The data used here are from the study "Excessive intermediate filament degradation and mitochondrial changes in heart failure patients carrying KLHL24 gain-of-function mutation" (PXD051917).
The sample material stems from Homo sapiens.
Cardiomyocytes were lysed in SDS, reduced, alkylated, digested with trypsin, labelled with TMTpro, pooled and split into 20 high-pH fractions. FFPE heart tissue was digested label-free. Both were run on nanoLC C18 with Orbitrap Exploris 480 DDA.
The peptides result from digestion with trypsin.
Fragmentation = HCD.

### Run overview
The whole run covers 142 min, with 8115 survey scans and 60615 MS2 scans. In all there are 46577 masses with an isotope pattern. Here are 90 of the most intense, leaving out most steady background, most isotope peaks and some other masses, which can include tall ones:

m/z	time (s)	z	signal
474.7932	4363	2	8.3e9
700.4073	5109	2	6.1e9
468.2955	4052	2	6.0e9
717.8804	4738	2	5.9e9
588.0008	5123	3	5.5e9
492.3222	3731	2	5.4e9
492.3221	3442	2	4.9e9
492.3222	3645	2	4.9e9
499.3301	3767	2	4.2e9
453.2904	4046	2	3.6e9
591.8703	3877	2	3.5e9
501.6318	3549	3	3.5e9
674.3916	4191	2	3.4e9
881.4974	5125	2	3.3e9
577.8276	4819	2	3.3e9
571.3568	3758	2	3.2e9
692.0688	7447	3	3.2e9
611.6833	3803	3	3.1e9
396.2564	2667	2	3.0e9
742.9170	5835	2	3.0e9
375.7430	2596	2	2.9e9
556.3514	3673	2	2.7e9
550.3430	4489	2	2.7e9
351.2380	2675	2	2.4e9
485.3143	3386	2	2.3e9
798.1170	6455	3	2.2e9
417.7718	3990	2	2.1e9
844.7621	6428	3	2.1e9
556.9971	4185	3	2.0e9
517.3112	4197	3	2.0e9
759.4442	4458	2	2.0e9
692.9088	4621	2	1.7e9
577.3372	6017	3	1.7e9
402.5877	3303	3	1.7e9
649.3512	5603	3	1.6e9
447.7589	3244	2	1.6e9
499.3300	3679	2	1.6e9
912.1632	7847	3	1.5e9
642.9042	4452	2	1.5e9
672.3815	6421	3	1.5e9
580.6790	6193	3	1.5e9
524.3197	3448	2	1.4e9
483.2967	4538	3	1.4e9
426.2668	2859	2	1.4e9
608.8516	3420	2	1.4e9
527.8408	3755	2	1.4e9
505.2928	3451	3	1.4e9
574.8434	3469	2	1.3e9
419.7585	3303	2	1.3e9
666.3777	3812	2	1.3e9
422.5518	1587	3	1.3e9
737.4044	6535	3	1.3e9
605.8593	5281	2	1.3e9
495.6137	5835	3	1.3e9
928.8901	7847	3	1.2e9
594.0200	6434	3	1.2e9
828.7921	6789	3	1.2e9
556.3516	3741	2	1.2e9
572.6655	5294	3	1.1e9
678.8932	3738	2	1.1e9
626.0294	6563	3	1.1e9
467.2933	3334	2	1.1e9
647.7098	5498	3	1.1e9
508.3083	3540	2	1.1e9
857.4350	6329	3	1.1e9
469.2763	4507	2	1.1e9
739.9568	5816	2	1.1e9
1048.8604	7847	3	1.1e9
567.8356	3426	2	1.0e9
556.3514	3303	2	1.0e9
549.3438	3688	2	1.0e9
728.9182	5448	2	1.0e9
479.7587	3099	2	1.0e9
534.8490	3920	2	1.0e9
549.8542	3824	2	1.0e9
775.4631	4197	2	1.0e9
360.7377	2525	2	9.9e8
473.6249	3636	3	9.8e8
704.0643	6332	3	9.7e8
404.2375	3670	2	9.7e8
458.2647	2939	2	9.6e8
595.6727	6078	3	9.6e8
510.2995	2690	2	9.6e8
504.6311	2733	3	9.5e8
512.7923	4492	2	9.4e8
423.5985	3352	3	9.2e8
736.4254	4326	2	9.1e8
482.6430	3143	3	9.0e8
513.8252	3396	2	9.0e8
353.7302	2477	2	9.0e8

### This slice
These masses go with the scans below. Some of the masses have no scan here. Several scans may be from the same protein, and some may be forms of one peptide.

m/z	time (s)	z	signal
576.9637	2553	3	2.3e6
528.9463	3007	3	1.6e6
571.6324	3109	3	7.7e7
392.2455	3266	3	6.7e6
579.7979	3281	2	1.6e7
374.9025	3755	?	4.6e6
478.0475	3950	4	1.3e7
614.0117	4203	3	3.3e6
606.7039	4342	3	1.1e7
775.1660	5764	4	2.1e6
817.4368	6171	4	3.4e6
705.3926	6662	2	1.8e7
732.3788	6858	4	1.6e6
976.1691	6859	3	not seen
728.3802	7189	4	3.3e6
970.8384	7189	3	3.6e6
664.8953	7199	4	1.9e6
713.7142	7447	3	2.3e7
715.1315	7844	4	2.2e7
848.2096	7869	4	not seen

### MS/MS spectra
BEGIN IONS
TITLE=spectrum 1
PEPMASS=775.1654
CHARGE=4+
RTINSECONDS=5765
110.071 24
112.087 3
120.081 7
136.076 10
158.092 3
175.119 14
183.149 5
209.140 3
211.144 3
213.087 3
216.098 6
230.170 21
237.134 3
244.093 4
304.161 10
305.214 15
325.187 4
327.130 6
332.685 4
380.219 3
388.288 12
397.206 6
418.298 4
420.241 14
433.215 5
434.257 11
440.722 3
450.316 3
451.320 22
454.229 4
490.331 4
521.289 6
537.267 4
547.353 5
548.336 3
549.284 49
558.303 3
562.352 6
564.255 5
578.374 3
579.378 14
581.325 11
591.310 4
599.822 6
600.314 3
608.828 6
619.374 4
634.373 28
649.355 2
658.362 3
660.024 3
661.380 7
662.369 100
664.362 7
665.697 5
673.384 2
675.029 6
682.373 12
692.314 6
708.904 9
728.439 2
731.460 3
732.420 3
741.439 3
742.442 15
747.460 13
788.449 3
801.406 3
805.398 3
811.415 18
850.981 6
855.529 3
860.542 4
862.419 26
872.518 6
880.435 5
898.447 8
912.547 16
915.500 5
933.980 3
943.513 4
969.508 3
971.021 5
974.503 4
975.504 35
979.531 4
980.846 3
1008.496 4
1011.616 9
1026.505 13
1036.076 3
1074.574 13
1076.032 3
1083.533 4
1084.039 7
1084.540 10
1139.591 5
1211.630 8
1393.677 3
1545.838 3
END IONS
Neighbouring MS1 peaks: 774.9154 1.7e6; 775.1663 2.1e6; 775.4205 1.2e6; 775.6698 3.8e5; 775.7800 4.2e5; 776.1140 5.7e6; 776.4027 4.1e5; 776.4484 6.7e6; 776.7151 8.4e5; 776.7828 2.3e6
Sequence: (+304.21)-EFTESQLQEGK(+304.21)HVIGLQMGSNR via the M+1 peak
Estimated confidence: very strong, 99%
Alternative assignments: none in contention
Source protein: Transgelin (TAGLN, Q01995)
Matched peaks:
- 975.504: y(9)
- 862.419: y(8)
- 110.071: immonium H
- 811.415: b(4)
- 305.214: cleaved tag
- 175.119: y(1)
- 1074.574: y(10)
- 1026.505: b(6)
- 682.373: b(3)
- 581.325: b(2)
- 434.257: b(1)
- 1211.630: y(11)
- 898.447: b(5)
- 664.362: b(3)-H2O
- 120.081: immonium F
- 692.314: y(6)
- 850.981: y(13)++
- 675.029: b(12)+++
- 433.215: y(4)
- 564.255: y(5)
- 915.500: y(14)++
- 1139.591: b(7)
- 880.435: b(5)-H2O
- 971.021: y(15)-NH3++
- 943.513: b(11)++
- 979.531: y(15)++
- 619.374: int(EGK(+304.21))
- 1008.496: b(6)-H2O
- 805.398: y(7)
- 1036.076: y(16)++
- 158.092: y(1)-NH3
- 112.087: immonium R-NH3

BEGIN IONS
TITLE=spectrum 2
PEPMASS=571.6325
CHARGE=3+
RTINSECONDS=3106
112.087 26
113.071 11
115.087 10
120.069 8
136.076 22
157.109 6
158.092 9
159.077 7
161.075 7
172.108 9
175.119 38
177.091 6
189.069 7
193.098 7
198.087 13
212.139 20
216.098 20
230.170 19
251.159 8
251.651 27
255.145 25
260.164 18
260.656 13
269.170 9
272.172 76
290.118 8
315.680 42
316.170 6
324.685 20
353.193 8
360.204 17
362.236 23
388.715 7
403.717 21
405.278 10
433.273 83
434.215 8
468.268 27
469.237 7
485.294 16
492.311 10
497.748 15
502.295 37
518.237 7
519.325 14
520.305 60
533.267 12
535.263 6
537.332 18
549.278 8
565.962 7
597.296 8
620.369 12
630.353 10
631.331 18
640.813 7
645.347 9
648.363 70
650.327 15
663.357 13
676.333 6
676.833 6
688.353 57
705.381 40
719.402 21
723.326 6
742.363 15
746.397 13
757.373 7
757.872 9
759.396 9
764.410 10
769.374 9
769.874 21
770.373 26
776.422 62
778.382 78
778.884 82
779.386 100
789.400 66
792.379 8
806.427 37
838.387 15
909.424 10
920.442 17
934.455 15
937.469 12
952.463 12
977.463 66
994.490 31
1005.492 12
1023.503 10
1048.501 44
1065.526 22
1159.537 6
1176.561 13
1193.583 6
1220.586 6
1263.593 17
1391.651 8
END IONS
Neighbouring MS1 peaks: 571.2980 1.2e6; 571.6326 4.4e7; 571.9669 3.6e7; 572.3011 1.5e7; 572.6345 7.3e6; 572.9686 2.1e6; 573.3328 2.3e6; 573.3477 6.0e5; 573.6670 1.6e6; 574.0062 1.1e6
Sequence: (+304.21)-GASQAGMTGYGRPR
Estimated confidence: very strong, 99%
Alternative assignments: none in contention
Source protein: Transgelin (TAGLN, Q01995)
Matched peaks:
- 433.273: b(2)
- 272.172: y(2)
- 648.363: b(4)
- 977.463: y(9)-NH3
- 789.400: y(7)-NH3
- 776.422: b(6)
- 520.305: b(3)
- 688.353: y(6)-NH3
- 1048.501: b(9)-NH3
- 705.381: y(6)
- 175.119: y(1)
- 806.427: y(7)
- 502.295: b(3)-H2O
- 994.490: y(9)
- 468.268: y(4)-NH3
- 112.087: immonium R-NH3
- 255.145: y(2)-NH3
- 362.236: b(1)
- 1065.526: b(9)
- 136.076: immonium Y
- 719.402: b(5)
- 403.717: y(7)++
- 324.685: y(5)++
- 216.098: int(SQ)
- 1263.593: y(12)-NH3
- 920.442: y(8)-NH3
- 485.294: y(4)
- 497.748: y(9)++
- 198.087: int(SQ-H2O)
- 1176.561: y(11)-NH3
- 620.369: a(4)
- 533.267: y(10)++
- 937.469: y(8)
- 492.311: a(3)
- 405.278: a(2)
- 630.353: b(4)-H2O
- 158.092: y(1)-NH3
- 759.396: b(6)-NH3
- 434.215: int(GYGR)
- 290.118: int(GMT)
- 597.296: y(11)++
- 353.193: y(6)++
- 159.077: int(AS)
- 469.237: y(8)++
- 640.813: y(12)++
- 161.075: int(GM-CO)
- 565.962: precursor-NH3+++
- 189.069: int(GM)
- 676.833: y(13)++ 13C
- 1193.583: y(11)
- 157.109: y(1)-H2O
- 316.170: y(5)-NH3++
- 676.333: y(13)++

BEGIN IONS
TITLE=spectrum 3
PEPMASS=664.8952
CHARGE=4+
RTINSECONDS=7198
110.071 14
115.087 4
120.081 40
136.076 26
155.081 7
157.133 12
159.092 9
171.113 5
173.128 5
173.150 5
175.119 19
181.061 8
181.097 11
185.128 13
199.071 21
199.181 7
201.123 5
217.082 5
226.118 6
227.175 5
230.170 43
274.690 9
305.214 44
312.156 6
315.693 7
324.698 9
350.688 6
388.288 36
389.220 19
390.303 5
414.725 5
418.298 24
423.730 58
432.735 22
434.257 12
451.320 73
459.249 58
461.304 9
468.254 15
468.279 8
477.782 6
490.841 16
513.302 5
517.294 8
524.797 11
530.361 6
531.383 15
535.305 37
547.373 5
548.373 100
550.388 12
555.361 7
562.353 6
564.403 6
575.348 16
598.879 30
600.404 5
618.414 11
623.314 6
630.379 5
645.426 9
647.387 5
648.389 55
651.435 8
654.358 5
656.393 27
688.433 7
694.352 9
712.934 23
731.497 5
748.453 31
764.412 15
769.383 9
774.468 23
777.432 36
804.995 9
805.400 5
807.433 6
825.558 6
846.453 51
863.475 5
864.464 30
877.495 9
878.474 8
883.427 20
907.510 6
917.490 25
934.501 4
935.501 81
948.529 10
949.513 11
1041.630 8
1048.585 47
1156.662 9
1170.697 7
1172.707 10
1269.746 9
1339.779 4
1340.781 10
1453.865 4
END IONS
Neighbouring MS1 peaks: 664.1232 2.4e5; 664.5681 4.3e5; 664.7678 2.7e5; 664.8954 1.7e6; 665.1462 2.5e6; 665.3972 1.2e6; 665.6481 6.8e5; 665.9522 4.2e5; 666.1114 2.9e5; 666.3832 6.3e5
Sequence: (+304.21)-ETLESALIALDSEK(+304.21)PK(+304.21)
Estimated confidence: very strong, 99%
Alternative assignments: none in contention
Source protein: Histone-lysine N-methyltransferase EHMT1 (EHMT1, Q9H9B1)
Matched peaks:
- 548.373: y(2)
- 935.501: b(6)
- 451.320: y(1)
- 648.389: b(3)
- 846.453: b(5)-H2O
- 1048.585: b(7)
- 305.214: cleaved tag
- 535.305: b(2)
- 777.432: b(4)
- 748.453: y(8)++
- 864.464: b(5)
- 598.879: y(5)++
- 656.393: y(6)++
- 917.490: b(6)-H2O
- 712.934: y(7)++
- 199.071: int(ES-H2O)
- 490.841: y(3)++
- 764.412: int(DSEK(+304.21))
- 185.128: int(AL)
- 434.257: b(1)
- 157.133: int(AL-CO)
- 804.995: y(9)++
- 274.690: y(2)++
- 517.294: b(2)-H2O
- 555.361: y(4)++
- 199.181: int(LI-CO)
- 907.510: a(6)
- 530.361: y(2)-H2O
- 562.353: int(EK(+304.21))
- 217.082: int(ES)
- 227.175: int(LI)
- 647.387: y(6)-H2O++
- 630.379: b(3)-H2O

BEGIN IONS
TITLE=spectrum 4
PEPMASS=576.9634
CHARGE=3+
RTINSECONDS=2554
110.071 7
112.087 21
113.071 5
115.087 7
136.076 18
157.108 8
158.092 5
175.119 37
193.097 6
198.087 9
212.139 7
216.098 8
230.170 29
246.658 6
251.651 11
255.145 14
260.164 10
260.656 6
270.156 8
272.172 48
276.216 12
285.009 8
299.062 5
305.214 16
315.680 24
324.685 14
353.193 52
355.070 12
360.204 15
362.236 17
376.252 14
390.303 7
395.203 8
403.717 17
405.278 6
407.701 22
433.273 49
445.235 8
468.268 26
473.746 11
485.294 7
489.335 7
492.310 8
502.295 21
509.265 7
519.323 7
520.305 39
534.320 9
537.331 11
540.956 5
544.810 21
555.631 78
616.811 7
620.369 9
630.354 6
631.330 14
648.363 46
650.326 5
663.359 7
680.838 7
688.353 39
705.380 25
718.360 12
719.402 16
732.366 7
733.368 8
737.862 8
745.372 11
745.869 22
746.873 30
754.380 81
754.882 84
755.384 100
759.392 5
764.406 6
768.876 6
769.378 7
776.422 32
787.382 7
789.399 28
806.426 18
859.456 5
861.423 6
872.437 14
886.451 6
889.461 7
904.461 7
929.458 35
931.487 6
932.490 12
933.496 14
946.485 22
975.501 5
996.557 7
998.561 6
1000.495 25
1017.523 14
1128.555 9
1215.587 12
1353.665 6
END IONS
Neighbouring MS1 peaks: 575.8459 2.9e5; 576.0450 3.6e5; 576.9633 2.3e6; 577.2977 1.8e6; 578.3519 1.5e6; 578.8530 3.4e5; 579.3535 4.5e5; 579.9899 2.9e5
Compared with scan 2, the neutral mass is about 15.99 Da heavier. Recurring here: scan 2's y(1), y(2), y(4), y(5)++, y(6), y(6)++, y(7) and y(7)++.
Sequence: (+304.21)-GASQAGM(+15.99)TGYGRPR
Estimated confidence: very strong, 99%
Alternative assignments: none in contention
Source protein: Transgelin (TAGLN, Q01995)
Matched peaks:
- 555.631: precursor-CH4SO+++
- 353.193: y(6)++
- 433.273: b(2)
- 272.172: y(2)
- 648.363: b(4)
- 520.305: b(3)
- 688.353: y(6)-NH3
- 175.119: y(1)
- 776.422: b(6)
- 789.399: y(7)-NH3
- 468.268: y(4)-NH3
- 705.380: y(6)
- 946.485: y(9)-CH4SO
- 502.295: b(3)-H2O
- 112.087: immonium R-NH3
- 136.076: immonium Y
- 806.426: y(7)
- 403.717: y(7)++
- 362.236: b(1)
- 305.214: cleaved tag
- 719.402: b(5)
- 631.330: b(4)-NH3
- 1017.523: y(10)-CH4SO
- 255.145: y(2)-NH3
- 324.685: y(5)++
- 620.369: a(4)
- 395.203: y(7)-NH3++
- 492.310: a(3)
- 157.108: y(1)-H2O
- 889.461: y(8)-CH4SO
- 485.294: y(4)
- 769.378: b(13)-NH3++
- 768.876: b(13)-H2O++
- 405.278: a(2)
- 630.354: b(4)-H2O
- 759.392: b(6)-NH3
- 158.092: y(1)-NH3
- 859.456: b(7)-CH4SO

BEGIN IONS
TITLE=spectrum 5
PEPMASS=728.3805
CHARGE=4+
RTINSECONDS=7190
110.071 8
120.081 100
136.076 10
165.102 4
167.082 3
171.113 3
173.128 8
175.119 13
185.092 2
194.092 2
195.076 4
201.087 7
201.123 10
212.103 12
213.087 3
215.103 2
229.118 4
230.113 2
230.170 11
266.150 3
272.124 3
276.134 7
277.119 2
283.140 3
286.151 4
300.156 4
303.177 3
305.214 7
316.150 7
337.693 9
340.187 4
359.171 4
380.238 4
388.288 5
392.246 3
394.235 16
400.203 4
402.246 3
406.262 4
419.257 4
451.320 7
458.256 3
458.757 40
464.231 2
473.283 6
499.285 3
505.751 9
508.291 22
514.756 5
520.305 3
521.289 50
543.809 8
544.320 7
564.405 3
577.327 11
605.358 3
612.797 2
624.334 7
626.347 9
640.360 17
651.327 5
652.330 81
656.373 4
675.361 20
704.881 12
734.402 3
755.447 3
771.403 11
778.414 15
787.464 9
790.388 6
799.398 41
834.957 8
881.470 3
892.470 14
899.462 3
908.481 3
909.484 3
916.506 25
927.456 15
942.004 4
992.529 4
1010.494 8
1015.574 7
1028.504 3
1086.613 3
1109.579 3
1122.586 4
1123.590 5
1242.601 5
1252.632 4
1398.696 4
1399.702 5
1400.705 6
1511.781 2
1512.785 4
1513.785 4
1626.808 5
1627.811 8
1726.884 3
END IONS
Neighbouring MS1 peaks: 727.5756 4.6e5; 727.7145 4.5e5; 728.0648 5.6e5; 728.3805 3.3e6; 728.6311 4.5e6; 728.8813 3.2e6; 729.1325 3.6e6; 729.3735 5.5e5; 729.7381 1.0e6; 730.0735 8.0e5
Sequence: (+304.21)-TDMFQTVDLFEGK(+304.21)DMAAVQR
Estimated confidence: very strong, 99%
Alternative assignments: none in contention
Source protein: Transgelin (TAGLN, Q01995)
Matched peaks:
- 120.081: immonium F
- 652.330: b(3)
- 521.289: b(2)
- 799.398: b(4)
- 675.361: y(6)
- 640.360: y(9)++
- 778.414: y(11)++
- 927.456: b(5)
- 892.470: y(13)++
- 175.119: y(1)
- 212.103: int(QT-H2O)
- 704.881: y(10)++
- 771.403: a(4)
- 201.123: int(TV)
- 1010.494: b(6)-H2O
- 834.957: y(12)++
- 173.128: int(TV-CO)
- 316.150: int(TVD)
- 544.320: y(5)
- 276.134: int(FQ)
- 305.214: cleaved tag
- 624.334: a(3)
- 790.388: y(7)
- 473.283: y(4)
- 1242.601: b(8)
- 942.004: y(14)++
- 992.529: y(15)++
- 286.151: y(2)-NH3
- 406.262: b(1)
- 229.118: int(DL)
- 605.358: int(GK(+304.21)D)
- 402.246: y(3)
- 303.177: y(2)
- 734.402: int(EGK(+304.21)D)
- 1028.504: b(6)
- 171.113: int(AV)
- 899.462: a(5)
- 277.119: int(FE)
- 230.113: int(QT)
- 215.103: int(VD)

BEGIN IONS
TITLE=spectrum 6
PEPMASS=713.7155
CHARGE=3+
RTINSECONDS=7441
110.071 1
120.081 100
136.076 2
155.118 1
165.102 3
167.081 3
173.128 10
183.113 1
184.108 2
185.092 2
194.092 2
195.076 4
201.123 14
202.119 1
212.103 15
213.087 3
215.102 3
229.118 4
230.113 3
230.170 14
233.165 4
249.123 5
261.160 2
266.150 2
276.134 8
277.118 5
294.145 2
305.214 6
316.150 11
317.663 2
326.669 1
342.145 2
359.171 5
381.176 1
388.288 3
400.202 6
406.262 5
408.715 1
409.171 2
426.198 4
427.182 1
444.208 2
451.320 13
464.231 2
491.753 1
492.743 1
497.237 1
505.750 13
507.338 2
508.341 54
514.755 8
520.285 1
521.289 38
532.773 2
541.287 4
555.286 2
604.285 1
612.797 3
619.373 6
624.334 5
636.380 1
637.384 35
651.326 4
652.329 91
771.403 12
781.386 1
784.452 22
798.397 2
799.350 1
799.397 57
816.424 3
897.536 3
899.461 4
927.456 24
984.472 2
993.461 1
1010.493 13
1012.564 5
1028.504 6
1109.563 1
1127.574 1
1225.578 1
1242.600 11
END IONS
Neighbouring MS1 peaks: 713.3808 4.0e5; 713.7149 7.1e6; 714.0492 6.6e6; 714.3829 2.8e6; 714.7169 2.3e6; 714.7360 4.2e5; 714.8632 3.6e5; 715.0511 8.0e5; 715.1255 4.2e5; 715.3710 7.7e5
Compared with scan 5, this peptide measures about 771.37 Da lighter. The peaks in common include scan 5's b(1), b(2), b(3), b(4), b(5), b(6) and b(8).
Sequence: (+304.21)-TDMFQTVDLFEGK(+304.21)
Estimated confidence: very strong, 99%
Alternative assignments: none in contention
Source protein: Transgelin (TAGLN, Q01995)
Matched peaks:
- 120.081: immonium F
- 652.329: b(3)
- 799.397: b(4)
- 508.341: y(2)
- 521.289: b(2)
- 637.384: y(3)
- 927.456: b(5)
- 784.452: y(4)
- 212.103: int(QT-H2O)
- 201.123: int(TV)
- 1010.493: b(6)-H2O
- 451.320: y(1)
- 771.403: a(4)
- 316.150: int(TVD)
- 1242.600: b(8)
- 173.128: int(TV-CO)
- 276.134: int(FQ)
- 305.214: cleaved tag
- 619.373: y(3)-H2O
- 1028.504: b(6)
- 624.334: a(3)
- 1012.564: y(6)
- 249.123: int(FE-CO)
- 277.118: int(FE)
- 406.262: b(1)
- 899.461: a(5)
- 229.118: int(DL)
- 233.165: int(LF-CO)
- 230.113: int(QT)
- 215.102: int(VD)
- 897.536: y(5)
- 444.208: int(QTVD)
- 261.160: int(LF)
- 202.119: int(QT-CO)
- 183.113: int(TV-H2O)
- 1225.578: b(8)-NH3
- 781.386: b(4)-H2O
- 1109.563: b(7)-H2O
- 1127.574: b(7)

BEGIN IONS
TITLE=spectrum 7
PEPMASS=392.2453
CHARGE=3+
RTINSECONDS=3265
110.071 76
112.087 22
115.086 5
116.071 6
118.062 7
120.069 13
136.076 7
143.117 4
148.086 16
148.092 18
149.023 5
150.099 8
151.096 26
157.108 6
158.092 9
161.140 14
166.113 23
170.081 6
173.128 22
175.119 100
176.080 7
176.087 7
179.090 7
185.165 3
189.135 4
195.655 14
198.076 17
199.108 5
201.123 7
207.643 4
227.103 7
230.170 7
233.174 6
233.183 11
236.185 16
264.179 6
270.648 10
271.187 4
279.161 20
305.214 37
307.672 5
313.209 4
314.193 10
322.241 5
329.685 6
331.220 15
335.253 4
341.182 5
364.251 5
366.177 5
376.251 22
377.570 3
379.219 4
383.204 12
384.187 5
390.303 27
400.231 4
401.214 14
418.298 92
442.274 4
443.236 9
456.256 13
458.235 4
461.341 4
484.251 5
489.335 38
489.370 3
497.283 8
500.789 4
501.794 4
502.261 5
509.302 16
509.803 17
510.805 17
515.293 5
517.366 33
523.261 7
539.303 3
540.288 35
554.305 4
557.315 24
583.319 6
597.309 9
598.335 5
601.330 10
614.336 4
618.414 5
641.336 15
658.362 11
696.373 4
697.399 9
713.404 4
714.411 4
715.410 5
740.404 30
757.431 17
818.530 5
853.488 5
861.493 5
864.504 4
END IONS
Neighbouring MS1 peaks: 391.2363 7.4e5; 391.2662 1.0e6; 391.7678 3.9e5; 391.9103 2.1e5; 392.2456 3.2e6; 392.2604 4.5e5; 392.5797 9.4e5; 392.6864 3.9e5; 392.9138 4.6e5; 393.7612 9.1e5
Sequence: (+304.21)-IVTPERR
Estimated confidence: very strong, 98%
Alternative assignments: none in contention
Source protein: Caveolae-associated protein 4 (CAVIN4, Q5BKX8) (or a close relative)
Matched peaks:
- 175.119: y(1)
- 418.298: b(1)
- 305.214: cleaved tag
- 540.288: y(4)-NH3
- 517.366: b(2)
- 740.404: y(6)-NH3
- 390.303: a(1)
- 557.315: y(4)
- 166.113: y(2)++
- 112.087: immonium R-NH3
- 279.161: y(4)++
- 757.431: y(6)
- 331.220: y(2)
- 641.336: y(5)-NH3
- 383.204: int(PER)
- 658.362: y(5)
- 314.193: y(2)-NH3
- 270.648: y(4)-NH3++
- 158.092: y(1)-NH3
- 443.236: y(3)-NH3
- 157.108: y(1)-H2O
- 329.685: y(5)++
- 618.414: b(3)
- 484.251: int(TPER)
- 379.219: y(6)++
- 313.209: y(2)-H2O
- 489.370: a(2)
- 539.303: y(4)-H2O

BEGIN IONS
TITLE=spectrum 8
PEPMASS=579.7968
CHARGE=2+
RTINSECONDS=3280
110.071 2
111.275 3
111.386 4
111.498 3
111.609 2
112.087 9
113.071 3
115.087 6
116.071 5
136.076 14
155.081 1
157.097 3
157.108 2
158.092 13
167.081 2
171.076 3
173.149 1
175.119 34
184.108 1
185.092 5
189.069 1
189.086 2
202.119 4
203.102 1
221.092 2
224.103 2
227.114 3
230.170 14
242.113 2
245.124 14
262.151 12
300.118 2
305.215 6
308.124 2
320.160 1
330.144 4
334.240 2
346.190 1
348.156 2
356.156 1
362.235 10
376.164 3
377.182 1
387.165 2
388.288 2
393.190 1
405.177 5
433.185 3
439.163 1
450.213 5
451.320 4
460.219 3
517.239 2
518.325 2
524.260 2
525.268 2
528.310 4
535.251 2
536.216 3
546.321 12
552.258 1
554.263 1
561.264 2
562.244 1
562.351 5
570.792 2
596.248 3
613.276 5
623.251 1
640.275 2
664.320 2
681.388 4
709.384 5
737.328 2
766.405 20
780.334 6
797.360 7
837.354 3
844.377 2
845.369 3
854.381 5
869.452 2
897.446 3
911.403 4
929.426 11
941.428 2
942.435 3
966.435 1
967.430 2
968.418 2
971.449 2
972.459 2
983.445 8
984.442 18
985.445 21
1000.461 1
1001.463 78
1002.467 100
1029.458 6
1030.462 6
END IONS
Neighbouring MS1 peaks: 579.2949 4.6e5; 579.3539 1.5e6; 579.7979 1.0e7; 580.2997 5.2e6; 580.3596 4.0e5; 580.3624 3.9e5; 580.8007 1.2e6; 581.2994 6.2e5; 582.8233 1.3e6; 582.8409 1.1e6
Sequence: (+304.21)-GPSYGMSR
Estimated confidence: very strong, 99%
Alternative assignments: none in contention
Source protein: Transgelin (TAGLN, Q01995)
Matched peaks:
- 175.119: y(1)
- 766.405: b(5)
- 136.076: immonium Y
- 245.124: y(2)-NH3
- 158.092: y(1)-NH3
- 262.151: y(2)
- 546.321: b(3)
- 362.235: b(1)
- 112.087: immonium R-NH3
- 797.360: y(7)
- 780.334: y(7)-NH3
- 305.215: cleaved tag
- 709.384: b(4)
- 450.213: y(4)
- 405.177: int(PSYG)
- 613.276: y(5)
- 681.388: a(4)
- 528.310: b(3)-H2O
- 330.144: int(PSY-H2O)
- 596.248: y(5)-NH3
- 376.164: y(3)-NH3
- 536.216: int(PSYGM)
- 433.185: y(4)-NH3
- 897.446: b(6)
- 348.156: int(PSY)
- 518.325: a(3)
- 869.452: a(6)
- 157.108: y(1)-H2O
- 334.240: a(1)
- 308.124: int(SYG)
- 570.792: precursor-H2O++
- 439.163: int(SYGM)
- 393.190: y(3)
- 623.251: int(PSYGMS)

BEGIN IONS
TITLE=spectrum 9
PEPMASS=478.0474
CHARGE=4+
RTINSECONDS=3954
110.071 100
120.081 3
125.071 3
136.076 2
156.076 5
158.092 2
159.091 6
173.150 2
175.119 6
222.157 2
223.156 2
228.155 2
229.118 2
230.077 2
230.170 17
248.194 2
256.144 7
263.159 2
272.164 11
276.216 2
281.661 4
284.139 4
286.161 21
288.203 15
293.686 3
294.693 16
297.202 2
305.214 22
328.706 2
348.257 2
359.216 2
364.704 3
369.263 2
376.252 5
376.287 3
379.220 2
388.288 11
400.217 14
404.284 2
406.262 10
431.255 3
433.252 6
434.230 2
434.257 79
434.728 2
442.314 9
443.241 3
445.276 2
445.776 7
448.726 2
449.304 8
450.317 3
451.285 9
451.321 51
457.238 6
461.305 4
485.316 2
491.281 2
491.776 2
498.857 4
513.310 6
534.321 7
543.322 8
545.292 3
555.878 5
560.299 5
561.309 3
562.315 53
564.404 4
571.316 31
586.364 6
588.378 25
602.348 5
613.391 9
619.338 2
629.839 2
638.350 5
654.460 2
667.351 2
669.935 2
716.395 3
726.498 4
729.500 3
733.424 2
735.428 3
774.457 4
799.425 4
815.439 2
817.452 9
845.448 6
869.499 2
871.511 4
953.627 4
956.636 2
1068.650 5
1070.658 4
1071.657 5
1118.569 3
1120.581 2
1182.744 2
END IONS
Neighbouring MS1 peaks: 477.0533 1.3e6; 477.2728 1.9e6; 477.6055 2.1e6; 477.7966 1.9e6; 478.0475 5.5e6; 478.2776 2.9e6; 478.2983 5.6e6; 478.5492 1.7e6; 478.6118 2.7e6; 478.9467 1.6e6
Sequence: (+304.21)-EHIDNIK(+304.21)K(+304.21)
Estimated confidence: very strong, 99%
Alternative assignments: none in contention
Source protein: Caveolae-associated protein 4 (CAVIN4, Q5BKX8)
Matched peaks:
- 110.071: immonium H
- 434.257: b(1)
- 451.321: y(1)
- 571.316: b(2)
- 305.214: cleaved tag
- 286.161: b(2)++
- 400.217: b(4)++
- 406.262: a(1)
- 613.391: y(5)++
- 442.314: y(2)++
- 543.322: a(2)
- 457.238: b(5)++
- 555.878: y(4)++
- 799.425: b(4)
- 498.857: y(3)++
- 229.118: int(ID)
- 448.726: b(5)-NH3++
- 230.077: int(DN)
- 669.935: y(6)++

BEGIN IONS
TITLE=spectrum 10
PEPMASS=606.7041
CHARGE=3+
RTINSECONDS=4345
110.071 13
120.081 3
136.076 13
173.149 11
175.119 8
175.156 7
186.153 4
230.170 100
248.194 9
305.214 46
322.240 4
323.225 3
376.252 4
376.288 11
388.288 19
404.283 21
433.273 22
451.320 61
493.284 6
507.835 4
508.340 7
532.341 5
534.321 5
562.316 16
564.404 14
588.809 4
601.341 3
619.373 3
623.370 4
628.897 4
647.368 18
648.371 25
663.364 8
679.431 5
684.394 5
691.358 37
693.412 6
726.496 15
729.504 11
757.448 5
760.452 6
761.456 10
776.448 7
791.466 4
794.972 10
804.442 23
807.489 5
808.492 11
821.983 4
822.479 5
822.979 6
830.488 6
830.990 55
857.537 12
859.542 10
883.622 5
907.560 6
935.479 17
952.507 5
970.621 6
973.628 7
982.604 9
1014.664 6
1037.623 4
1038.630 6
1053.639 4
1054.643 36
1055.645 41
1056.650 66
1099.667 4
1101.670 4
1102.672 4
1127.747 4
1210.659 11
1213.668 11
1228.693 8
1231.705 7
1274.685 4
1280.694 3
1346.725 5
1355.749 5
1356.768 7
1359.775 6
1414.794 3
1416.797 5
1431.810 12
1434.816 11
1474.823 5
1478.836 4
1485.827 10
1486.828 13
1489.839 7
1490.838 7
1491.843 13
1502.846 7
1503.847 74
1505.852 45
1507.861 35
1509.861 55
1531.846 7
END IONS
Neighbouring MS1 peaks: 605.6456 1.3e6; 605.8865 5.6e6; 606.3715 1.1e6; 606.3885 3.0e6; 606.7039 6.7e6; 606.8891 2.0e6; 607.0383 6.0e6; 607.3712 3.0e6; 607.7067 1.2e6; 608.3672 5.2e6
Sequence: (+304.21)-QEEIMK(+304.21)K(+304.21)
Estimated confidence: very strong, 99%
Alternative assignments: none in contention
Source protein: Caveolae-associated protein 4 (CAVIN4, Q5BKX8)
Matched peaks:
- 451.320: y(1)
- 305.214: cleaved tag
- 691.358: b(3)
- 804.442: b(4)
- 433.273: b(1)
- 935.479: b(5)
- 562.316: b(2)
- 663.364: a(3)
- 776.448: a(4)
- 1014.664: y(3)
- 883.622: y(2)
- 684.394: b(6)++
- 534.321: a(2)
- 507.835: y(3)++
- 628.897: y(5)++
- 1127.747: y(4)

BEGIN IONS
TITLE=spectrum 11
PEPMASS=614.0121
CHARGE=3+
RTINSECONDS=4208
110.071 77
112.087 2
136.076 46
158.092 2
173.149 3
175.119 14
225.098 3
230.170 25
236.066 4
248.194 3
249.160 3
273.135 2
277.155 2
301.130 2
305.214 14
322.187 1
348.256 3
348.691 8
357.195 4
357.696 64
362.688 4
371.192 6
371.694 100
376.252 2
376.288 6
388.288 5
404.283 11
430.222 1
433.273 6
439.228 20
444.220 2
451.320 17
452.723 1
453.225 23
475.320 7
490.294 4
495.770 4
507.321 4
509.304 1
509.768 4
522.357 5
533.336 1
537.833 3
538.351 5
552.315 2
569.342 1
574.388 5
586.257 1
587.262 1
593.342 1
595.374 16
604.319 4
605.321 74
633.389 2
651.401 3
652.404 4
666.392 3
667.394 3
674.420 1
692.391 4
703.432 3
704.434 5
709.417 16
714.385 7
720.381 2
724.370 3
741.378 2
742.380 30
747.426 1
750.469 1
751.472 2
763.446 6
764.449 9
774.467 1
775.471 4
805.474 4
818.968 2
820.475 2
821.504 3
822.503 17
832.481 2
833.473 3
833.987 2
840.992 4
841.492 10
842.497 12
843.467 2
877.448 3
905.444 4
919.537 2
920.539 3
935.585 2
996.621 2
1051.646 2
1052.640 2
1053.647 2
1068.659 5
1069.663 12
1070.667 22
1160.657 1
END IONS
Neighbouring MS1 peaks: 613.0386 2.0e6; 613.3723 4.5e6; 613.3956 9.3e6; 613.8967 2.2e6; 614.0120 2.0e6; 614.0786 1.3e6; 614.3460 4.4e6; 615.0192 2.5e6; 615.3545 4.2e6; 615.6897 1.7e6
Sequence: (+304.21)-QGDHYILNGSK(+304.21)
Estimated confidence: very strong, 99%
Alternative assignments: none in contention
Source protein: Isobutyryl-CoA dehydrogenase, mitochondrial (ACAD8, Q9UKU7)
Matched peaks:
- 371.694: b(4)++
- 110.071: immonium H
- 605.321: b(3)
- 136.076: immonium Y
- 742.380: b(4)
- 453.225: b(5)++
- 822.503: y(5)
- 451.320: y(1)
- 595.374: y(3)
- 709.417: y(4)
- 305.214: cleaved tag
- 714.385: a(4)
- 433.273: b(1)
- 538.351: y(2)
- 362.688: b(4)-H2O++
- 805.474: y(5)-NH3
- 490.294: b(2)
- 509.768: b(6)++
- 692.391: y(4)-NH3
- 905.444: b(5)
- 249.160: int(YI-CO)
- 877.448: a(5)
- 724.370: b(4)-H2O
- 935.585: y(6)
- 444.220: b(5)-H2O++
- 301.130: int(HY)
- 273.135: int(HY-CO)
- 277.155: int(YI)

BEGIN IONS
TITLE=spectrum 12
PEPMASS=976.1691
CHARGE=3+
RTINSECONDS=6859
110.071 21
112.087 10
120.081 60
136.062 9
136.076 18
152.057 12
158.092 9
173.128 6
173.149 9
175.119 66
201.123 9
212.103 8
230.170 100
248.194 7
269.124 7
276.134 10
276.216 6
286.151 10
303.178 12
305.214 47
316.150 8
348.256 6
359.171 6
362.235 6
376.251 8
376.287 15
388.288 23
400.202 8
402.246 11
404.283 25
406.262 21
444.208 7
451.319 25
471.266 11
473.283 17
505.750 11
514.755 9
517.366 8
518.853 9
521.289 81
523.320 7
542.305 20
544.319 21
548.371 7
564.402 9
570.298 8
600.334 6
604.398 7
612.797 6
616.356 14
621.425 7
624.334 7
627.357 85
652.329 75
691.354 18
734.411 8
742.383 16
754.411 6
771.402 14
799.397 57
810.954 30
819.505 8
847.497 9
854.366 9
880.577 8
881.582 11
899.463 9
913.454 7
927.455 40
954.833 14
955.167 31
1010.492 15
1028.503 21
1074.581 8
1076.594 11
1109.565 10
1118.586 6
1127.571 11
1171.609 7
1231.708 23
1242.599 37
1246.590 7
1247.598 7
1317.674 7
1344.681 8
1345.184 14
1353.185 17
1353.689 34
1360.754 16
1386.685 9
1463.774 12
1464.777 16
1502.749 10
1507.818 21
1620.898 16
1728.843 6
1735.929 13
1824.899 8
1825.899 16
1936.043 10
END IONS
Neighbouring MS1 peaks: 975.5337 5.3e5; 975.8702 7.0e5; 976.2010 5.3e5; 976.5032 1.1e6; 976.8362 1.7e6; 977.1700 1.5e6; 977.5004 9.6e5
Relative to scan 5, this peptide measures about 15.99 Da heavier. Recurring here: scan 5's b(5), b(6), b(8), y(1), y(2), y(3), y(4) and y(5). Moved by the same mass: scan 5's y(6) to 691.354.
Sequence: (+304.21)-TDMFQTVDLFEGK(+304.21)DM(+15.99)AAVQR
Estimated confidence: very strong, 99%
Alternative assignments: none in contention
Source protein: Transgelin (TAGLN, Q01995)
Matched peaks:
- 627.357: y(6)-CH4SO
- 521.289: b(2)
- 652.329: b(3)
- 175.119: y(1)
- 120.081: immonium F
- 799.397: b(4)
- 305.214: cleaved tag
- 927.455: b(5)
- 1242.599: b(8)
- 955.167: precursor-CH4SO+++ 13C
- 1231.708: y(9)-CH4SO
- 406.262: b(1)
- 544.319: y(5)
- 1507.818: y(11)-CH4SO
- 1028.503: b(6)
- 691.354: y(6)
- 473.283: y(4)
- 742.383: y(7)-CH4SO
- 1620.898: y(12)-CH4SO
- 1360.754: y(10)-CH4SO
- 1010.492: b(6)-H2O
- 954.833: precursor-CH4SO+++
- 771.402: a(4)
- 1735.929: y(13)-CH4SO
- 303.178: y(2)
- 402.246: y(3)
- 1127.571: b(7)
- 1109.565: b(7)-H2O
- 1936.043: y(15)-CH4SO
- 286.151: y(2)-NH3
- 112.087: immonium R-NH3
- 1502.749: b(10)
- 158.092: y(1)-NH3
- 899.463: a(5)
- 316.150: int(TVD)
- 624.334: a(3)
- 444.208: int(QTVD)

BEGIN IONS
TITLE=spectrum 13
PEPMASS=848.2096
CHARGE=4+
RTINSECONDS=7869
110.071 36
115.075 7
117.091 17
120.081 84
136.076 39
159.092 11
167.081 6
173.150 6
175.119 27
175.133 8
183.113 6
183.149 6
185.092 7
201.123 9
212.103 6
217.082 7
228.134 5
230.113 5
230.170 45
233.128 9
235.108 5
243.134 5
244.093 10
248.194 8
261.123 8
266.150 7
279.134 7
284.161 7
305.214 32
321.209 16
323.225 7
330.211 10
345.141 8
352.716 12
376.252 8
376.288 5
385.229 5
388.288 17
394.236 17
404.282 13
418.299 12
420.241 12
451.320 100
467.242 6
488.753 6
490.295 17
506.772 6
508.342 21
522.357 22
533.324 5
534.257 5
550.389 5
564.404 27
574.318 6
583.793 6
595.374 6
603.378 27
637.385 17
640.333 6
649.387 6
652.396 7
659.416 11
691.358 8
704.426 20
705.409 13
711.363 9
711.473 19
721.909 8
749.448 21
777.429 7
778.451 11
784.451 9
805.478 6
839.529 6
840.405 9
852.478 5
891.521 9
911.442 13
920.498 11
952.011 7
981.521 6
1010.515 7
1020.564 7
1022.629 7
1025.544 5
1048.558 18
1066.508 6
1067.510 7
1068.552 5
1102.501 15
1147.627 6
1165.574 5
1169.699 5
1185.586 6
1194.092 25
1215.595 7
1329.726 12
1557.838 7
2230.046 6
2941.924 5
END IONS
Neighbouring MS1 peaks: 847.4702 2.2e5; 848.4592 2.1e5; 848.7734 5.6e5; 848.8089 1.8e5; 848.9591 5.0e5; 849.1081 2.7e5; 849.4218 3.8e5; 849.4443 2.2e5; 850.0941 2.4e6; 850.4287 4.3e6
Relative to scan 6, the neutral mass is about 1250.68 Da heavier. Recurring here: scan 6's y(1), y(2), y(3) and y(4).
Sequence: (+304.21)-AAEDYGVIK(+304.21)TDMFQTVDLFEGK(+304.21)
Estimated confidence: very strong, 99%
Alternative assignments: none in contention
Source protein: Transgelin (TAGLN, Q01995)
Matched peaks:
- 451.320: y(1)
- 120.081: immonium F
- 136.076: immonium Y
- 305.214: cleaved tag
- 508.342: y(2)
- 637.385: y(3)
- 911.442: b(6)
- 778.451: b(9)++
- 784.451: y(4)
- 691.358: b(4)
- 376.252: b(1)
- 952.011: b(12)++
- 1010.515: b(7)
- 649.387: int(K(+304.21)TD)
- 1025.544: b(13)++
Likely interfering peptide: (+304.21)-DAGYEFDIC(+57.02)FTSVQK(+304.21)R [z=3] - y(1) 175.119, b(4) 711.363, b(5) 840.405, y(6) 1022.629, b(7) 1102.501, y(7) 1169.699, y(8) 1329.726, y(10) 1557.838

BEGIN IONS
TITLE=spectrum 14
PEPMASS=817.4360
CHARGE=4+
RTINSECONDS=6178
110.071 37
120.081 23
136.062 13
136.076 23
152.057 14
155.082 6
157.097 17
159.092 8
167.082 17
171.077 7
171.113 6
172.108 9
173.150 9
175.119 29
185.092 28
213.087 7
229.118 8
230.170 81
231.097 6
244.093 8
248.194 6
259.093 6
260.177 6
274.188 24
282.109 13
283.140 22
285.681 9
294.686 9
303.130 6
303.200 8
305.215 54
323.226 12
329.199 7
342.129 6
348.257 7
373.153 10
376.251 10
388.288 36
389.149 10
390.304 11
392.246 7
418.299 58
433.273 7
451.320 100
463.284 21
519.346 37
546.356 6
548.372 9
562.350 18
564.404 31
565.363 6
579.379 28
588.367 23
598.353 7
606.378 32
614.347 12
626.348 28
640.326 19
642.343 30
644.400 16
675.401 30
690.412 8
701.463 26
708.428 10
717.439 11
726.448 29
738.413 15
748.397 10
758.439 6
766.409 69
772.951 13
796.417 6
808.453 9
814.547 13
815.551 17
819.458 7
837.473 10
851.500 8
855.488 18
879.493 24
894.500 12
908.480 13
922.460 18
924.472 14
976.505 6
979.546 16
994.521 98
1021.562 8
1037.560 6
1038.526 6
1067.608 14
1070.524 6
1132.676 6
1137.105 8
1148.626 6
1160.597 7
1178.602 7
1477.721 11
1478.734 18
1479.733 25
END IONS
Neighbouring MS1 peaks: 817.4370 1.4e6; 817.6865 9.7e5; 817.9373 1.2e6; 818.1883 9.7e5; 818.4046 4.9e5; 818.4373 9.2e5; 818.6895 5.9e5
Sequence: (+304.21)-LTSC(+57.02)IDPSMGLNEEQK(+304.21)EFQK(+304.21)
Estimated confidence: very strong, 99%
Alternative assignments: none in contention
Source protein: Isobutyryl-CoA dehydrogenase, mitochondrial (ACAD8, Q9UKU7)
Matched peaks:
- 451.320: y(1)
- 994.521: b(6)
- 766.409: b(4)
- 418.299: b(1)
- 305.215: cleaved tag
- 519.346: b(2)
- 606.378: b(3)
- 726.448: y(3)
- 579.379: y(2)
- 879.493: b(5)
- 588.367: b(3)-H2O
- 120.081: immonium F
- 562.350: y(2)-NH3
- 855.488: y(4)
- 979.546: y(11)++
- 644.400: y(5)++
- 738.413: a(4)
- 772.951: y(7)++
- 894.500: y(9)++
- 390.304: a(1)
- 389.149: int(C(+57.02)ID)
- 373.153: int(PSMG)
- 708.428: y(6)++
- 748.397: b(4)-H2O
- 837.473: y(8)++
- 851.500: a(5)
- 690.412: int(EQK(+304.21))
- 1137.105: y(14)++
- 819.458: int(EEQK(+304.21))
- 1178.602: b(8)
- 1160.597: b(8)-H2O
- 976.505: b(6)-H2O

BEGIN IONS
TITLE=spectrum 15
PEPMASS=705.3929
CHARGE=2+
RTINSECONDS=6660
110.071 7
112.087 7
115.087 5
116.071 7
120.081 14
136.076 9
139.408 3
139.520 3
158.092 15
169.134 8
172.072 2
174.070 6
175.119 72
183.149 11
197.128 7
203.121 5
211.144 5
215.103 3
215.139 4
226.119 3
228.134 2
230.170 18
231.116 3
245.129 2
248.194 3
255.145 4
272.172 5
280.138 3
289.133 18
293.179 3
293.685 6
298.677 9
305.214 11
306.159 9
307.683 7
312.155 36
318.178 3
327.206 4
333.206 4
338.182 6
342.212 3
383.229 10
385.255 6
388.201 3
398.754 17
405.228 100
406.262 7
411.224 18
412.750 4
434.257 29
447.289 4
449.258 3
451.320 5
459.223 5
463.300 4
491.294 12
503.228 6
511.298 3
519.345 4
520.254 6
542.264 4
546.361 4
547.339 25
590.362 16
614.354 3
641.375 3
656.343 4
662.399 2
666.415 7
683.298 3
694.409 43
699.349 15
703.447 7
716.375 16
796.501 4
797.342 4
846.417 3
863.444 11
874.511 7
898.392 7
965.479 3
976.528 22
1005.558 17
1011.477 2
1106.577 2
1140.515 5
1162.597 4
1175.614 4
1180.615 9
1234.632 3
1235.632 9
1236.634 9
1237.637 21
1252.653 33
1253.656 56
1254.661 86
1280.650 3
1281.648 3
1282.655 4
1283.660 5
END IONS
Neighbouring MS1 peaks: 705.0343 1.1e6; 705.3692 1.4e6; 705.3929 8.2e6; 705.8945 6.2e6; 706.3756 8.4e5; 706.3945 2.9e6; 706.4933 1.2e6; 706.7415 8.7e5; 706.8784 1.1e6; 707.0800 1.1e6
Sequence: (+304.21)-ELFPVDVMR
Estimated confidence: very strong, 99%
Alternative assignments: none in contention
Source protein: Isobutyryl-CoA dehydrogenase, mitochondrial (ACAD8, Q9UKU7)
Matched peaks:
- 405.228: y(3)
- 175.119: y(1)
- 694.409: b(3)
- 312.155: int(PVD)
- 434.257: b(1)
- 547.339: b(2)
- 976.528: y(8)
- 289.133: y(2)-NH3
- 411.224: int(PVDV)
- 1005.558: b(6)
- 716.375: y(6)
- 699.349: y(6)-NH3
- 158.092: y(1)-NH3
- 120.081: immonium F
- 305.214: cleaved tag
- 863.444: y(7)
- 306.159: y(2)
- 169.134: int(PV-CO)
- 406.262: a(1)
- 197.128: int(PV)
- 666.415: a(3)
- 112.087: immonium R-NH3
- 520.254: y(4)
- 503.228: y(4)-NH3
- 203.121: int(VM-CO)
- 459.223: int(FPVD)
- 519.345: a(2)
- 542.264: int(PVDVM)
- 231.116: int(VM)
- 388.201: y(3)-NH3
- 846.417: y(7)-NH3
- 215.103: int(VD)
- 245.129: int(FP)
Likely interfering peptide: (+304.21)-WVLNGVELTNSEEYR [z=3] - y(2) 338.182, b(2) 590.362, y(5) 683.298, b(3) 703.447, y(6) 797.342, b(5) 874.511, y(7) 898.392, y(8) 1011.477, y(9) 1140.515

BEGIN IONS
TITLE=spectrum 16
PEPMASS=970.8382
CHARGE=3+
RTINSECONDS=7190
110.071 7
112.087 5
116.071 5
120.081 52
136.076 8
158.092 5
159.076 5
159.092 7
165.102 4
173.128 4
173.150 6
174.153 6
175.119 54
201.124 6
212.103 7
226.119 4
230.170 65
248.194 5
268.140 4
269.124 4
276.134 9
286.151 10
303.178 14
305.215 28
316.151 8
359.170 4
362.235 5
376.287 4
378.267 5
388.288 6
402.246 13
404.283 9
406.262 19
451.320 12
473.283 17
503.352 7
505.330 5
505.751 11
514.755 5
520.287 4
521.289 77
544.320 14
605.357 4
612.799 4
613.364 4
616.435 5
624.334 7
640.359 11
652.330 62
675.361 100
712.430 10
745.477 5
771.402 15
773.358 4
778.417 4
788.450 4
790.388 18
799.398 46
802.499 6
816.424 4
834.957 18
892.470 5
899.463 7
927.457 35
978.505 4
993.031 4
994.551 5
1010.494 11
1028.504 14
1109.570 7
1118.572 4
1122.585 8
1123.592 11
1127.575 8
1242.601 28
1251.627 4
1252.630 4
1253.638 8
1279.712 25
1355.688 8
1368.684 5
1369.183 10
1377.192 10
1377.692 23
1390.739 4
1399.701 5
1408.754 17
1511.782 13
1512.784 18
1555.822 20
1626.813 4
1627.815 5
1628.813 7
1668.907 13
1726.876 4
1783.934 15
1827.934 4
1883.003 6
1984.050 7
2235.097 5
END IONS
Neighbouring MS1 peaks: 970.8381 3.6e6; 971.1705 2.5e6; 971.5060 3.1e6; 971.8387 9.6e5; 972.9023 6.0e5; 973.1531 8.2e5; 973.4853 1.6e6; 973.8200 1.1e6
Same neutral mass as scan 5, at another charge and at about the same time. Shared peaks include scan 5's y(4), y(5), y(6), y(7), y(9)++, y(11)++, y(12)++ and y(13)++.
Sequence: (+304.21)-TDMFQTVDLFEGK(+304.21)DMAAVQR
Estimated confidence: very strong, 99%
Alternative assignments: none in contention
Source protein: Transgelin (TAGLN, Q01995)
Matched peaks:
- 675.361: y(6)
- 521.289: b(2)
- 652.330: b(3)
- 175.119: y(1)
- 120.081: immonium F
- 799.398: b(4)
- 927.457: b(5)
- 1242.601: b(8)
- 305.215: cleaved tag
- 1279.712: y(9)
- 1555.822: y(11)
- 406.262: b(1)
- 834.957: y(12)++
- 790.388: y(7)
- 1408.754: y(10)
- 473.283: y(4)
- 1783.934: y(13)
- 771.402: a(4)
- 544.320: y(5)
- 303.178: y(2)
- 1028.504: b(6)
- 1668.907: y(12)
- 402.246: y(3)
- 640.359: y(9)++
- 1010.494: b(6)-H2O
- 286.151: y(2)-NH3
- 276.134: int(FQ)
- 1127.575: b(7)
- 316.151: int(TVD)
- 1355.688: b(9)
- 899.463: a(5)
- 1109.570: b(7)-H2O
- 624.334: a(3)
- 1984.050: y(15)
- 1883.003: y(14)
- 201.124: int(TV)
- 112.087: immonium R-NH3
- 158.092: y(1)-NH3
- 378.267: a(1)
- 892.470: y(13)++
- 1118.572: b(14)++
- 173.128: int(TV-CO)
- 773.358: y(7)-NH3
- 1390.739: y(10)-H2O
- 605.357: int(GK(+304.21)D)
- 778.417: y(11)++

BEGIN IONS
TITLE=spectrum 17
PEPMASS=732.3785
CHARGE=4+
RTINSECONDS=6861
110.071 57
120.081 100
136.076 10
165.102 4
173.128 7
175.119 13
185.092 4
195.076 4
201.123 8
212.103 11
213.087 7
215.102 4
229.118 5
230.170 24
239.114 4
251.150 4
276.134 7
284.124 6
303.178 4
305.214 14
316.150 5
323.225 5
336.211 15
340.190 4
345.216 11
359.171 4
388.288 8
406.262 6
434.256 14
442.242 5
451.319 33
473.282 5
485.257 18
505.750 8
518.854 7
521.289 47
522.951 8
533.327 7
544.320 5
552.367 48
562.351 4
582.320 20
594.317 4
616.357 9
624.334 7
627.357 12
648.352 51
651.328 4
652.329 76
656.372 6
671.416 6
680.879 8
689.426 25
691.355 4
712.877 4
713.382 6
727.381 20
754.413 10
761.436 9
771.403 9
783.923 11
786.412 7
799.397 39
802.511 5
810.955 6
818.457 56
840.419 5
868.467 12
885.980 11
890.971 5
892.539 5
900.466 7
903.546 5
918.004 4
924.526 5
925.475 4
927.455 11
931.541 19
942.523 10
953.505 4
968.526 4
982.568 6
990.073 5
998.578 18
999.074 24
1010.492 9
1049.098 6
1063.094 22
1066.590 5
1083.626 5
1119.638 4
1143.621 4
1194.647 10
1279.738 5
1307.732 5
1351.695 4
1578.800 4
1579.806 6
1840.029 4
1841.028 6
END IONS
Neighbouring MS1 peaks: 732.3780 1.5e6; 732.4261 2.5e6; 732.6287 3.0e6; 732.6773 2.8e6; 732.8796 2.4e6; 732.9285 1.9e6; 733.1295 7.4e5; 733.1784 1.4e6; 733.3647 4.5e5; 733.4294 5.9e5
The same neutral mass as scan 12, at another charge and at about the same time. Shared peaks include that scan's b(3), b(4), b(5), y(1), y(2), y(4), y(5) and y(6).
Sequence: (+304.21)-TDMFQTVDLFEGK(+304.21)DM(+15.99)AAVQR
Estimated confidence: very strong, 99%
Alternative assignments: none in contention
Source protein: Transgelin (TAGLN, Q01995)
Matched peaks:
- 120.081: immonium F
- 652.329: b(3)
- 648.352: y(9)++
- 521.289: b(2)
- 799.397: b(4)
- 305.214: cleaved tag
- 175.119: y(1)
- 868.467: y(13)-CH4SO++
- 627.357: y(6)-CH4SO
- 927.455: b(5)
- 754.413: y(11)-CH4SO++
- 616.357: y(9)-CH4SO++
- 771.403: a(4)
- 1010.492: b(6)-H2O
- 680.879: y(10)-CH4SO++
- 624.334: a(3)
- 900.466: y(13)++
- 786.412: y(11)++
- 713.382: y(10)++ 13C
- 406.262: b(1)
- 316.150: int(TVD)
- 544.320: y(5)
- 473.282: y(4)
- 303.178: y(2)
- 712.877: y(10)++
- 691.355: y(6)
Likely interfering peptide: (+304.21)-EVDIGIPDATGRLEILQIHTK(+304.21) [z=4] - y(1) 451.319, b(2) 533.327, y(2) 552.367, y(3) 689.426, b(4) 761.436, y(4) 802.511, b(5) 818.457, b(6) 931.541, b(8) 1143.621

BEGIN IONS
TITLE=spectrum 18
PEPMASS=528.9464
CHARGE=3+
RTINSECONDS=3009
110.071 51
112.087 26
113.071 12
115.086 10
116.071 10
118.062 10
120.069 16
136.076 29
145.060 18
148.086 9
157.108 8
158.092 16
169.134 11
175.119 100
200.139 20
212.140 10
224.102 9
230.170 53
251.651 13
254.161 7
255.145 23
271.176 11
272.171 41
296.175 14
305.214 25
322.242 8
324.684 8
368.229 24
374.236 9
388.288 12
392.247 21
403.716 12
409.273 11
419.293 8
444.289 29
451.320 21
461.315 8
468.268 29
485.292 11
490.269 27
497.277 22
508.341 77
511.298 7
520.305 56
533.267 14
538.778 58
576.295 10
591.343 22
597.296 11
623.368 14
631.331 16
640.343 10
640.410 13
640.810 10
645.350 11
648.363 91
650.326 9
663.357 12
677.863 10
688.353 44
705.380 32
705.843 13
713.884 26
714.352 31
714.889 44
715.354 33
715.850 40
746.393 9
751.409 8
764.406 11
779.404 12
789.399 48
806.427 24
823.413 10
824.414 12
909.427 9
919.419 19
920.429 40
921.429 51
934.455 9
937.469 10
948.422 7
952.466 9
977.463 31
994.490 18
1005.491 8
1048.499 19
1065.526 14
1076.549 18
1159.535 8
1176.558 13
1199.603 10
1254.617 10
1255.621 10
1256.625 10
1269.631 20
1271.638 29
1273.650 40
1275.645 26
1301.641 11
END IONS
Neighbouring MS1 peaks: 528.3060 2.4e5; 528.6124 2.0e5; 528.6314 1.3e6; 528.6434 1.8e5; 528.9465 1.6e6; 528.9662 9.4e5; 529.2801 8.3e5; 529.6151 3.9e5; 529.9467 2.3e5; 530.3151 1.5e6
Against scan 2, the neutral mass is about 128.06 Da lighter. The peaks in common include that scan's y(4), y(5)++, y(6), y(7), y(7)++, y(9), y(10)++ and y(11)++. Moved by the same mass: that scan's b(3) to 392.247 (b(1) here), b(4) to 520.305 (b(2) here), b(5) to 591.343 (b(3) here), b(6) to 648.363 (b(4) here), b(9) to 937.469 (b(7) here).
Sequence: (+304.21)-SQAGMTGYGRPR
Estimated confidence: very strong, 99%
Alternative assignments: none in contention
Source protein: Transgelin (TAGLN, Q01995)
Matched peaks:
- 175.119: y(1)
- 648.363: b(4)
- 520.305: b(2)
- 789.399: y(7)-NH3
- 688.353: y(6)-NH3
- 272.171: y(2)
- 705.380: y(6)
- 977.463: y(9)-NH3
- 136.076: immonium Y
- 468.268: y(4)-NH3
- 112.087: immonium R-NH3
- 305.214: cleaved tag
- 806.427: y(7)
- 255.145: y(2)-NH3
- 591.343: b(3)
- 392.247: b(1)
- 1048.499: y(10)-NH3
- 994.490: y(9)
- 631.331: b(4)-NH3
- 158.092: y(1)-NH3
- 533.267: y(10)++
- 1065.526: y(10)
- 1176.558: y(11)-NH3
- 779.404: b(5)
- 403.716: y(7)++
- 597.296: y(11)++
- 485.292: y(4)
- 937.469: b(7)
- 324.684: y(5)++
- 157.108: y(1)-H2O
- 751.409: a(5)
- 254.161: y(2)-H2O

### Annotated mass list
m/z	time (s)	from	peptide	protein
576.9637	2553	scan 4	(+304.21)-GASQAGM(+15.99)TGYGRPR	TAGLN
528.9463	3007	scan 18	(+304.21)-SQAGMTGYGRPR	TAGLN
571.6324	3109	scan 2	(+304.21)-GASQAGMTGYGRPR	TAGLN
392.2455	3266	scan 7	(+304.21)-IVTPERR	CAVIN4 (or a close relative)
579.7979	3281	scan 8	(+304.21)-GPSYGMSR	TAGLN
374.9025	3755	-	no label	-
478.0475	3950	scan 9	(+304.21)-EHIDNIK(+304.21)K(+304.21)	CAVIN4
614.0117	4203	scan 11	(+304.21)-QGDHYILNGSK(+304.21)	ACAD8
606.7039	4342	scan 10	(+304.21)-QEEIMK(+304.21)K(+304.21)	CAVIN4
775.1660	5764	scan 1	(+304.21)-EFTESQLQEGK(+304.21)HVIGLQMGSNR via the M+1 peak	TAGLN
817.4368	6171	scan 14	(+304.21)-LTSC(+57.02)IDPSMGLNEEQK(+304.21)EFQK(+304.21)	ACAD8
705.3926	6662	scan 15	(+304.21)-ELFPVDVMR	ACAD8
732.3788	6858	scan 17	(+304.21)-TDMFQTVDLFEGK(+304.21)DM(+15.99)AAVQR	TAGLN
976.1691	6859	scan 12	(+304.21)-TDMFQTVDLFEGK(+304.21)DM(+15.99)AAVQR	TAGLN
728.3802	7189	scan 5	(+304.21)-TDMFQTVDLFEGK(+304.21)DMAAVQR	TAGLN
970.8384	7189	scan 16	(+304.21)-TDMFQTVDLFEGK(+304.21)DMAAVQR	TAGLN
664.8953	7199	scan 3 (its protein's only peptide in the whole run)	(+304.21)-ETLESALIALDSEK(+304.21)PK(+304.21)	EHMT1 (rests on one peptide)
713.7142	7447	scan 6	(+304.21)-TDMFQTVDLFEGK(+304.21)	TAGLN
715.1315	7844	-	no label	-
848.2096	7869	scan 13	(+304.21)-AAEDYGVIK(+304.21)TDMFQTVDLFEGK(+304.21)	TAGLN

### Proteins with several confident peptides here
- Scans 1, 2, 4, 5, 6, 8, 12, 13, 16, 17 and 18: 7 peptides of Transgelin (TAGLN, Q01995). These scans cover residues 5-12, 100-128 and 162-197 of its 201 residues.
- Scans 7, 9 and 10: 3 peptides of Caveolae-associated protein 4 (CAVIN4, Q5BKX8). These scans cover residues 121-127, 193-200 and 225-231 of its 364 residues. 1 of the peptides could also come from a close relative.
- Scans 11, 14 and 15: 3 peptides of Isobutyryl-CoA dehydrogenase, mitochondrial (ACAD8, Q9UKU7). These scans cover residues 31-50, 71-79 and 179-189 of its 415 residues.